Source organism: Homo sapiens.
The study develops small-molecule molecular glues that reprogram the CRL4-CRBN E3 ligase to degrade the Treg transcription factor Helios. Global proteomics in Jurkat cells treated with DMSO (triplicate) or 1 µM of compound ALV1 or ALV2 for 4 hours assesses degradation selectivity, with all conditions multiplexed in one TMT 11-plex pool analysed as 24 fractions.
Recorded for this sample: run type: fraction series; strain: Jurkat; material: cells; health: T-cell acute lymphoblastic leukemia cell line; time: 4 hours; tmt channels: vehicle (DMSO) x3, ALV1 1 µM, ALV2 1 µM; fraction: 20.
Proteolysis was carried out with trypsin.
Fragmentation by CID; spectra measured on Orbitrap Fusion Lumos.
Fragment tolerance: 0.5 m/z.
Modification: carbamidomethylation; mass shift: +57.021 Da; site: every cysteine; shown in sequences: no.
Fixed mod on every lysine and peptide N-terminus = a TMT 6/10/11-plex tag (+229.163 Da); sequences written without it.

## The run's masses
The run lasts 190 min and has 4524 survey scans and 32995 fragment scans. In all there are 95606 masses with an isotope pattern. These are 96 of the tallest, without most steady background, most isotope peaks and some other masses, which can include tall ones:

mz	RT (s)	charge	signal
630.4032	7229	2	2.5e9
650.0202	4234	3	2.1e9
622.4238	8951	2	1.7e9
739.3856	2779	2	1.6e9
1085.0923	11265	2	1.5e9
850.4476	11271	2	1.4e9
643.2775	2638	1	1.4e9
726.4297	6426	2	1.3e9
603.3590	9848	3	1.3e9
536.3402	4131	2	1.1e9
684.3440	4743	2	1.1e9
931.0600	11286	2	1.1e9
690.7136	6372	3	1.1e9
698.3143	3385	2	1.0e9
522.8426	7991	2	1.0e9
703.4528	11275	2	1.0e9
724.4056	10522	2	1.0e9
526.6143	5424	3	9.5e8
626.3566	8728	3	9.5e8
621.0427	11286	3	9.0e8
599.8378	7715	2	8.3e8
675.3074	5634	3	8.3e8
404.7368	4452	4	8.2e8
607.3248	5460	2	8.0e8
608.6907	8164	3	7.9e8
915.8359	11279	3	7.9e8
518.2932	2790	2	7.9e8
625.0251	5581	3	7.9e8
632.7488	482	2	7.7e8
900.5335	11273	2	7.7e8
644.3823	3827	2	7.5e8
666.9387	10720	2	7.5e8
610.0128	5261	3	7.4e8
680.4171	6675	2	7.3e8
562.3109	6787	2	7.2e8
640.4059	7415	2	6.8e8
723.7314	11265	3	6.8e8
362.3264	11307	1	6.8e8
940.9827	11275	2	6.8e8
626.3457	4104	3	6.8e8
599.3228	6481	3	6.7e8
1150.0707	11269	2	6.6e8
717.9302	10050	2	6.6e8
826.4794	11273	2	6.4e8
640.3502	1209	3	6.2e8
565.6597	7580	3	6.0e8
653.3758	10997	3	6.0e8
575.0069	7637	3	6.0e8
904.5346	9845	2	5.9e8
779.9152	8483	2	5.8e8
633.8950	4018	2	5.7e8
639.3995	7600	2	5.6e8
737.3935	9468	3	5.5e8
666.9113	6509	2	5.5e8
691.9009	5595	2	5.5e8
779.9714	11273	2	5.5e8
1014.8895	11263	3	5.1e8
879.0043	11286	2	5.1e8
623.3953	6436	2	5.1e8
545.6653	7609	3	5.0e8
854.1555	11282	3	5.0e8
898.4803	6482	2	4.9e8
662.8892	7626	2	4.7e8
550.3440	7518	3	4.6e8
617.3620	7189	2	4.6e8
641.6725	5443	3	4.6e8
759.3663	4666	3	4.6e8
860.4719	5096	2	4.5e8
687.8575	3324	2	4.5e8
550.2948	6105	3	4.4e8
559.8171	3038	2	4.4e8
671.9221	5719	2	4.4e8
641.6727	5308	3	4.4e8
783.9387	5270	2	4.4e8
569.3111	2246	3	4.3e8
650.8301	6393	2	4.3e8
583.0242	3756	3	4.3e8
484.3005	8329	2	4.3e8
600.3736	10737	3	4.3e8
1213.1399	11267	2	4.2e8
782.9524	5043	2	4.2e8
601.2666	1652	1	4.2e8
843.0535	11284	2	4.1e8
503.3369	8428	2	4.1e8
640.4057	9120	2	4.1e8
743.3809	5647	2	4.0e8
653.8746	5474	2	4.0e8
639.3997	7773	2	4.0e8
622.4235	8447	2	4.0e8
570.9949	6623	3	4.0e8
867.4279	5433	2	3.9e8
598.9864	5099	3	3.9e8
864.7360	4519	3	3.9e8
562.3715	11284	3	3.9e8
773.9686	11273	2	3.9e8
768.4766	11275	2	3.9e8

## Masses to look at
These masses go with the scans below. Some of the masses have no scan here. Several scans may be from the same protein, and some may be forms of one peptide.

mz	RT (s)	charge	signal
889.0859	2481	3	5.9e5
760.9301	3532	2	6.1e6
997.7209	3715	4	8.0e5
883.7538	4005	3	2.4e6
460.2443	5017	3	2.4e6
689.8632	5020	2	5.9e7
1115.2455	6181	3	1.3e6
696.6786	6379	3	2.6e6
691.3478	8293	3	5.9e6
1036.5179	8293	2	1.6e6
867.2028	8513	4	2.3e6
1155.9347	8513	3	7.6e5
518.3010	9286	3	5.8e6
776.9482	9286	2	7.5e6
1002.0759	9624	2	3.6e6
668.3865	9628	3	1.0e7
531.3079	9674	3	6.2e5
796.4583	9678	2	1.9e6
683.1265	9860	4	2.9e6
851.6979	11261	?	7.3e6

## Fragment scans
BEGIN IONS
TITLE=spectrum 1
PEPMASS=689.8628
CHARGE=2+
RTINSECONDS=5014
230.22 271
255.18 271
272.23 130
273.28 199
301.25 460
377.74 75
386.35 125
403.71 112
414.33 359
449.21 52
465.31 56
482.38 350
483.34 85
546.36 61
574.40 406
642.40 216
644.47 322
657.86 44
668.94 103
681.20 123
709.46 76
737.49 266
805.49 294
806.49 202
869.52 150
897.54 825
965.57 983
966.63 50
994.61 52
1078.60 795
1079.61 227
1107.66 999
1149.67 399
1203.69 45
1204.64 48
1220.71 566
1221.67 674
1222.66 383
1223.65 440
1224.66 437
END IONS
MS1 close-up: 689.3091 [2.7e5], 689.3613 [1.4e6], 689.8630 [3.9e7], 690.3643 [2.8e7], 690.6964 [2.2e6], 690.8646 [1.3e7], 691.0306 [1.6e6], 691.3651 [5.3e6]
Suggested sequence: AICYCPLPR
Chance of being right: 0.99
What each peak is: 1107.66: b7, 965.57: y7, 897.54: b5, 1078.60: y8, 301.25: b1, 574.40: b3, 414.33: b2, 482.38: y4, 805.49: y6, 255.18: y2-NH3, 737.49: b4, 1079.61: y8 iso1, 642.40: y5, 273.28: a1, 869.52: a5, 272.23: y2, 386.35: a2, 681.20: parent-H2O^2+, 709.46: a4, 546.36: a3, 465.31: y4-NH3, 994.61: b6, 1204.64: b8

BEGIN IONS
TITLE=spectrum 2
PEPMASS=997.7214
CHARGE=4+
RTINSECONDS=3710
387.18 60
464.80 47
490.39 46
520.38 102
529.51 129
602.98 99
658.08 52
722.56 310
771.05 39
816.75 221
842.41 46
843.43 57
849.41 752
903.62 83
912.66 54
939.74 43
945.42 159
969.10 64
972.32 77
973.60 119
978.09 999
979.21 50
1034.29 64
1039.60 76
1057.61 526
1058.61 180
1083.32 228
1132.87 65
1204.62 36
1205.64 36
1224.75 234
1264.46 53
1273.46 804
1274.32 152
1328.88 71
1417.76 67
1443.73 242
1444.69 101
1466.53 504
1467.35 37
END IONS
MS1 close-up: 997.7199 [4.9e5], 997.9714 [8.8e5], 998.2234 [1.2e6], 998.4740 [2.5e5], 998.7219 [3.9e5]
Suggested sequence: HSSVSDSQPCEPPSVGTEYSQGAS[Phospho]PQPQHQLK
Chance of being right: 0.50
Not ruled out: HSSVSDSQPCEPPSVGTEYS[Phospho]QGASPQPQHQLK, 0.15; HSSVSDSQPCEPPSVGTEY[Phospho]SQGASPQPQHQLK, 0.10
What each peak is (best match): 978.09: y24^3+, 1273.46: y21^2+ or b22^2+, 849.41: y21^3+, 1057.61: b8, 1466.53: y24^2+, 722.56: b11^2+ or y17^3+, 1443.73: b11, 1224.75: y20^2+, 1083.32: y17^2+, 816.75: y20^3+ or y21-H3PO4^3+, 1058.61: b8 iso1, 945.42: y24-H3PO4^3+ or y23^3+, 529.51: b8^2+, 973.60: parent-H3PO4^4+, 520.38: b8-H2O^2+, 1444.69: b11 iso1, 602.98: y8^2+, 903.62: b15-H2O^2+, 1039.60: b8-H2O, 1132.87: y18^2+, 1034.29: y17-H3PO4^2+, 912.66: b15^2+, 658.08: b10^2+, 842.41: b6, 490.39: y6^2+, 771.05: b12^2+, 1204.62: y8

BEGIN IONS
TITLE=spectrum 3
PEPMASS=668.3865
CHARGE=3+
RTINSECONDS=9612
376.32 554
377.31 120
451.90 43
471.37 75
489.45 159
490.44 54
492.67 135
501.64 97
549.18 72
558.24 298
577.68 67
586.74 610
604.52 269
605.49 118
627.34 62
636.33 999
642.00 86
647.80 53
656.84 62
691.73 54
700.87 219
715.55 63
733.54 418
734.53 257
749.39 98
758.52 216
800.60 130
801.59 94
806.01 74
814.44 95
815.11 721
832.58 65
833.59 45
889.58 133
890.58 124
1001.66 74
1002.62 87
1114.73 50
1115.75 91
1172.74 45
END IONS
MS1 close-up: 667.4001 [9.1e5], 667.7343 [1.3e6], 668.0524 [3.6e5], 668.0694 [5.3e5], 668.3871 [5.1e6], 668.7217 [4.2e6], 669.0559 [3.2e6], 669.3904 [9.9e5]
Suggested sequence: QLSLEGSGLGVEDLK
Chance of being right: 0.99
What each peak is: 636.33: b11^2+, 586.74: b10^2+, 376.32: y1, 733.54: y4, 558.24: b9^2+ or b3, 604.52: y3, 734.53: y4 iso1, 700.87: b12^2+, 489.45: y2, 889.58: y6, 800.60: b5, 377.31: y1 iso1, 605.49: y3 iso1, 501.64: b8^2+ or y7^2+, 814.44: b14^2+ or y14-H2O^2+, 1002.62: y7, 1001.66: b8, 832.58: y5, 715.55: y4-H2O, 490.44: y2 iso1, 1114.73: b9

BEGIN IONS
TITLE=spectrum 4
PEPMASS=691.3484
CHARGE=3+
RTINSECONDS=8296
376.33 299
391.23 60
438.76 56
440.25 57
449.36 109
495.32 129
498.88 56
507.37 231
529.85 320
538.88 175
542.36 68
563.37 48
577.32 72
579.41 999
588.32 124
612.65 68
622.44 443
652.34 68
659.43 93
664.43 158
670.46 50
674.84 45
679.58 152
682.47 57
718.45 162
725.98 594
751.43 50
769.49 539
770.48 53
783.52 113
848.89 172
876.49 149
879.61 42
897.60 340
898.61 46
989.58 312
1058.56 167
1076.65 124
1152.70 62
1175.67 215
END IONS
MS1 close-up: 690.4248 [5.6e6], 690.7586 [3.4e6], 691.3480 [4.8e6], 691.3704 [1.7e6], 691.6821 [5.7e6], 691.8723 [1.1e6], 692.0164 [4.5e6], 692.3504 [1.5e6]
Suggested sequence: EDSEDALSVQFDMK
Chance of being right: 0.99
What each peak is: 579.41: b9-H2O^2+, 725.98: b11^2+, 769.49: y4, 622.44: y3, 897.60: y5, 529.85: b8-H2O^2+, 989.58: b7, 376.33: y1, 507.37: y2, 1175.67: b9, 538.88: b8^2+, 1058.56: b8-H2O, 876.49: b6, 495.32: b7^2+, 1076.65: b8, 588.32: b9^2+, 783.52: b12^2+, 449.36: y5^2+, 652.34: b10^2+, 542.36: y7^2+, 438.76: b6^2+, 498.88: y6^2+, 770.48: y4 iso1, 751.43: y4-H2O, 898.61: y5 iso1, 879.61: y5-H2O

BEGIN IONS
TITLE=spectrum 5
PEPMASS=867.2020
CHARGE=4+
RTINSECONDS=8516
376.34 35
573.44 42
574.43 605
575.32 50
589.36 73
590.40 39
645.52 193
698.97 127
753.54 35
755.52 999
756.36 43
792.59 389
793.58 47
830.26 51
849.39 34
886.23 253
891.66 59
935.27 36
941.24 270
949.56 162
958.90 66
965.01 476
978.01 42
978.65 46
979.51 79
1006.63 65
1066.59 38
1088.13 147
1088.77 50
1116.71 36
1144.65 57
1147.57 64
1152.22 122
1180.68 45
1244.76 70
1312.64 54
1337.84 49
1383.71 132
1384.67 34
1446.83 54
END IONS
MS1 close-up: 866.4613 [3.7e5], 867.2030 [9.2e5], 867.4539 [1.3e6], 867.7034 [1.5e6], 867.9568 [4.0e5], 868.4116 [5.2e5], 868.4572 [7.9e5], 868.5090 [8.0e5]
Suggested sequence: SPTTHPPANTYLPQYGGYGAGQSVFAPTK
Chance of being right: 0.99
What each peak is: 755.52: b12^2+, 574.43: y3, 792.59: y5, 645.52: y4, 949.56: b15^2+, 1088.13: b18^2+, 698.97: b11^2+, 1152.22: b20^2+, 1244.76: b22^2+, 1006.63: b17^2+, 891.66: y6, 1446.83: b26^2+, 575.32: y3 iso1, 1337.84: b24^2+, 793.58: y5 iso1, 978.65: y7, 1180.68: b21^2+, 978.01: b16^2+, 1116.71: b19^2+, 376.34: y1, 753.54: b5

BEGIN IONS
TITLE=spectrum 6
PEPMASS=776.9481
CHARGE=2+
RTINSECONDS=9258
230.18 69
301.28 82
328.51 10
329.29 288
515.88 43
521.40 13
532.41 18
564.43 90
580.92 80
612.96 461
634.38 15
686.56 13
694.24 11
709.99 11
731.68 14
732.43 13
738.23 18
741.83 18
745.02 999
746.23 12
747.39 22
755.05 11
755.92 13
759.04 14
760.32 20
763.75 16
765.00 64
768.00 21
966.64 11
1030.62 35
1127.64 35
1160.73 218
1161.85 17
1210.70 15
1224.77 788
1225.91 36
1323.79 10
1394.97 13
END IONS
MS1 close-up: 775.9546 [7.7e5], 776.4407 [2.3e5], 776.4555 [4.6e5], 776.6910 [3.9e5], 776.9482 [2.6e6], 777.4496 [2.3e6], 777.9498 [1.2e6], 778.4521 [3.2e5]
Suggested sequence: VPPPWLIAM[Oxidation]QR
Chance of being right: 0.99
What each peak is: 1224.77: y10, 612.96: y10^2+, 329.29: b1, 564.43: y9^2+, 301.28: a1, 515.88: y8^2+, 1225.91: y10 iso1, 1030.62: y8, 1127.64: y9, 747.39: y6, 768.00: parent-H2O^2+

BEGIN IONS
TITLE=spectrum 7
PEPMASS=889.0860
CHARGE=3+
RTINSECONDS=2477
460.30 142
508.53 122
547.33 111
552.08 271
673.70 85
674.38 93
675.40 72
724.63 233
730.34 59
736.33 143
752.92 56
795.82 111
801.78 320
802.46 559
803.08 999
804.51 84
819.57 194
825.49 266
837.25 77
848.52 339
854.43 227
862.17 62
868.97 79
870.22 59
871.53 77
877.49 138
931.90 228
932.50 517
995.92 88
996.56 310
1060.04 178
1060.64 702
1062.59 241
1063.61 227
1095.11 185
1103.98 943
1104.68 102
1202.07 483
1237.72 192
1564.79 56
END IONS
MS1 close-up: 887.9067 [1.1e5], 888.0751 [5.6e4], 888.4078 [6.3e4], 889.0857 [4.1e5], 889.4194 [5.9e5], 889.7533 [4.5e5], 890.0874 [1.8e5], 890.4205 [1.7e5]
Suggested sequence: QGADREESPM[Oxidation]TGVCVQQSPVASS
Chance of being right: 0.90
What each peak is: 1103.98: b18^2+, 802.46: b13^2+, 552.08: b8^2+, 1062.59: y10, 724.63: b11^2+, 931.90: b15^2+, 1060.04: b17^2+, 460.30: y5, 508.53: b7^2+, 547.33: y6, 995.92: b16^2+, 673.70: b10^2+, 752.92: b12^2+

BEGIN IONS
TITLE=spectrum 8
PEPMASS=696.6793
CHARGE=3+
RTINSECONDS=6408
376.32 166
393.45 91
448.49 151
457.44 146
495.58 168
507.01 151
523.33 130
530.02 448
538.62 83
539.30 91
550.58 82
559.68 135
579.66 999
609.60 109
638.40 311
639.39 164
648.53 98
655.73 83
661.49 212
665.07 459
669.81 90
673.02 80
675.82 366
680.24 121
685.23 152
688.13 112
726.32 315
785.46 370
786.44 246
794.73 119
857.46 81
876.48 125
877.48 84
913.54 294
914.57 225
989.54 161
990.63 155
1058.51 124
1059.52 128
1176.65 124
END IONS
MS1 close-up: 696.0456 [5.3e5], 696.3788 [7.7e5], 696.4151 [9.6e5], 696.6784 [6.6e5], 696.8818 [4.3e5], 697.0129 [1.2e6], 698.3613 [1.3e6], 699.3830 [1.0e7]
Relative to scan 4, the neutral mass is about 15.99 Da heavier. The peaks in common include scan 4's b6, b7, b7^2+, b11^2+ and y1. Shifted by that mass, divided by the ion's charge: that scan's y2 to 523.33, y3 to 638.40, y4 to 785.46, y5 to 913.54, y5^2+ to 457.44.
Suggested sequence: EDSEDALSVQFDM[Oxidation]K
Chance of being right: 0.99
What each peak is: 579.66: b9-H2O^2+, 530.02: b8-H2O^2+, 785.46: y4, 726.32: b11^2+, 638.40: y3, 913.54: y5, 495.58: b7^2+, 376.32: y1, 639.39: y3 iso1, 989.54: b7, 507.01: y6^2+, 457.44: y5^2+, 523.33: y2, 876.48: b6, 1058.51: b8-H2O, 393.45: y4^2+, 877.48: b6 iso1, 550.58: y7^2+

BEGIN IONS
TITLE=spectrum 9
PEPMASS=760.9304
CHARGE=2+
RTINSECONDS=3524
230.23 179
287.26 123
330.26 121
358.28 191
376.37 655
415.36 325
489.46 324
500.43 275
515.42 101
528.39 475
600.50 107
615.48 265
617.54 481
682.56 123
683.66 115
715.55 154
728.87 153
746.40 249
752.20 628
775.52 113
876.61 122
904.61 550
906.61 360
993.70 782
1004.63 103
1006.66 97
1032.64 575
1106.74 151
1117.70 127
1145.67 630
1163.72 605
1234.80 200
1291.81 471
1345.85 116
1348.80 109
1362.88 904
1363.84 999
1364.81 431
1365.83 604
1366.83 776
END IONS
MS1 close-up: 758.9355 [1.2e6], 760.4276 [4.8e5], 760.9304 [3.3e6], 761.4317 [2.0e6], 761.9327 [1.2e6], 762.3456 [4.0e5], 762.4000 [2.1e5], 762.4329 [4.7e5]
Suggested sequence: GAGLSCEQLK
Chance of being right: 0.99
What each peak is: 993.70: y6, 376.37: y1, 1145.67: b9, 752.20: parent-H2O^2+, 1163.72: y8, 1032.64: b8, 904.61: b7, 617.54: y3, 528.39: b4, 906.61: y5, 415.36: b3, 489.46: y2, 500.43: a4, 615.48: b5, 746.40: y4, 1234.80: y9, 358.28: b2, 1106.74: y7, 1117.70: a9, 287.26: b1, 330.26: a2, 775.52: b6, 600.50: y3-NH3, 1004.63: a8

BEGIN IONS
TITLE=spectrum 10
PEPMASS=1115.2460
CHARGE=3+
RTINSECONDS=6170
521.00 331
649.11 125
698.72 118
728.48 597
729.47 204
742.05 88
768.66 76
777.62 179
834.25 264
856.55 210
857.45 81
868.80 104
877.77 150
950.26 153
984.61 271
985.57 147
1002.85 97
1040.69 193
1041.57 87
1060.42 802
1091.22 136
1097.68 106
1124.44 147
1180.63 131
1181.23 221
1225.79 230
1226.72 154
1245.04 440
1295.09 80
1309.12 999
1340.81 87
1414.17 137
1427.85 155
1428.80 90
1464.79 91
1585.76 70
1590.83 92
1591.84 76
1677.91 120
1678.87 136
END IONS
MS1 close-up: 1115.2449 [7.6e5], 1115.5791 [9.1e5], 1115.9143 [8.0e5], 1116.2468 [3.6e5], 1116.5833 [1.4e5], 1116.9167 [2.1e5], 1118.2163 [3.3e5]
Suggested sequence: RQPNISDQQVSALSYSDQIQQPLTNQR
Chance of being right: 0.99
What each peak is: 1309.12: b21^2+, 1060.42: b17^2+, 728.48: y6, 1245.04: b20^2+, 521.00: b7^2+, 984.61: y8, 834.25: b13^2+, 1225.79: y10, 856.55: y7, 729.47: y6 iso1, 1040.69: b7, 777.62: b12^2+, 1427.85: y12, 1226.72: y10 iso1, 950.26: b15-H2O^2+, 877.77: b14^2+, 1124.44: b18^2+, 985.57: y8 iso1, 1414.17: b23^2+, 1678.87: y14 iso1, 1180.63: b19^2+, 649.11: b9^2+, 1677.91: y14, 698.72: b10^2+, 1097.68: y9, 868.80: b14-H2O^2+, 1002.85: b16^2+, 1590.83: y13, 1428.80: y12 iso1, 742.05: b11^2+, 1041.57: b7 iso1, 1340.81: y11, 857.45: y7 iso1, 768.66: b12-H2O^2+, 1591.84: y13 iso1, 1585.76: b26^2+

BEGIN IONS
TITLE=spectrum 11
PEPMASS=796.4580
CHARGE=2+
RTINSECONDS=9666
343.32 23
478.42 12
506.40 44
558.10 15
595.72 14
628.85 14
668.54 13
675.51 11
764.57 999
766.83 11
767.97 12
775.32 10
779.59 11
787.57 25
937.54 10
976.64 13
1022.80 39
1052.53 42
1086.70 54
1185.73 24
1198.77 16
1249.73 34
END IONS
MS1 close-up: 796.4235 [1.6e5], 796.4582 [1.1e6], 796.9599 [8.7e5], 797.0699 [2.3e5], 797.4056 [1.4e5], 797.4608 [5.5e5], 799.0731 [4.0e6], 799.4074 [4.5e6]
Suggested sequence: LYPILM[Oxidation]SSGLPR
Chance of being right: 0.90
What each peak is: 1086.70: y10, 506.40: b2, 1249.73: y11, 787.57: parent-H2O^2+, 343.32: b1, 976.64: b6, 478.42: a2

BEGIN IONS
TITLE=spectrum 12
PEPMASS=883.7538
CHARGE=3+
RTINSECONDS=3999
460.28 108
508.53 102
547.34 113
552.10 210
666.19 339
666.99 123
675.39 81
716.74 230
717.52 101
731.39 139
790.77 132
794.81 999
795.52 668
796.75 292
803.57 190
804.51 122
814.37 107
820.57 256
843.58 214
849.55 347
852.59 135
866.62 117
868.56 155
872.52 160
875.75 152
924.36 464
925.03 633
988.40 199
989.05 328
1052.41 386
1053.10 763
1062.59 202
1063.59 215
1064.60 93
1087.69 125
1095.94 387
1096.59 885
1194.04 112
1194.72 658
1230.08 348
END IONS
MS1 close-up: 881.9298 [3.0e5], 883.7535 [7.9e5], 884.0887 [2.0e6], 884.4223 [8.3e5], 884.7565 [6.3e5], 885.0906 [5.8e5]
Compared with scan 7, this peptide measures about 16.00 Da lighter. Recurring here: scan 7's b7^2+, b8^2+, y5, y6 and y10. Moved by the same mass, divided by the ion's charge: scan 7's b10^2+ to 666.19, b13^2+ to 794.81, b15^2+ to 924.36, b16^2+ to 988.40, b17^2+ to 1052.41.
Suggested sequence: QGADREESPMTGVCVQQSPVASS
Chance of being right: 0.90
What each peak is: 794.81: b13^2+, 924.36: b15^2+, 1095.94: b18^2+, 1052.41: b17^2+, 666.19: b10^2+, 552.10: b8^2+, 1062.59: y10, 988.40: b16^2+, 803.57: y8, 868.56: b6-H2O, 804.51: y8 iso1, 547.34: y6, 1194.04: b20^2+, 460.28: y5, 508.53: b7^2+, 675.39: y7

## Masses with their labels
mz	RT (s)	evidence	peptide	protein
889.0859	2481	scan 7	QGADREESPM[Oxidation]TGVCVQQSPVASS	DYRK1A (or a close relative)
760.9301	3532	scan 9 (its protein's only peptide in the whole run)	GAGLSCEQLK	NSUN6 (rests on one peptide)
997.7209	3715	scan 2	HSSVSDSQPCEPPSVGTEYSQGAS[Phospho]PQPQHQLK (only a guess)	CUX1, if the peptide is right
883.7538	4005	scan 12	QGADREESPMTGVCVQQSPVASS	DYRK1A (or a close relative)
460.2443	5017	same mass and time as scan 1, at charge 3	AICYCPLPR	RNASEH2A
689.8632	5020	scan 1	AICYCPLPR	RNASEH2A
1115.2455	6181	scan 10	RQPNISDQQVSALSYSDQIQQPLTNQR	DYRK1A
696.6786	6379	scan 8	EDSEDALSVQFDM[Oxidation]K	SYNRG
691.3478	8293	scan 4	EDSEDALSVQFDMK	SYNRG
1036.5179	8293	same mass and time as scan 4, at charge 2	EDSEDALSVQFDMK	SYNRG
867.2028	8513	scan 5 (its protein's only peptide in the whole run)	SPTTHPPANTYLPQYGGYGAGQSVFAPTK	AHDC1 (rests on one peptide)
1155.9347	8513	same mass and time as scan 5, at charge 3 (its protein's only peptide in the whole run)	SPTTHPPANTYLPQYGGYGAGQSVFAPTK	AHDC1 (rests on one peptide)
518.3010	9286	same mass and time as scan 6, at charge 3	VPPPWLIAM[Oxidation]QR	SF3B2
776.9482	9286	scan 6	VPPPWLIAM[Oxidation]QR	SF3B2
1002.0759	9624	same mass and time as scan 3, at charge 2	QLSLEGSGLGVEDLK	SYNRG
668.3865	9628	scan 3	QLSLEGSGLGVEDLK	SYNRG
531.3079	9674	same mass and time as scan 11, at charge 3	LYPILM[Oxidation]SSGLPR	SYNRG
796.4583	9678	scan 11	LYPILM[Oxidation]SSGLPR	SYNRG
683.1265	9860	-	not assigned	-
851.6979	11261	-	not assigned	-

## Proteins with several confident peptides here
- Scans 3, 4, 8 and 11: 3 peptides of Synergin gamma (SYNRG, Q9UMZ2). These scans cover residues 321-332, 750-764 and 826-839 of its 1314 residues.
- Scans 7, 10 and 12: 2 peptides of Isoform 1 of Dual specificity tyrosine-phosphorylation-regulated kinase 1A (DYRK1A, Q13627-2). These scans cover residues 44-70 and 732-754 of its 754 residues. 1 of the peptides could also come from a close relative.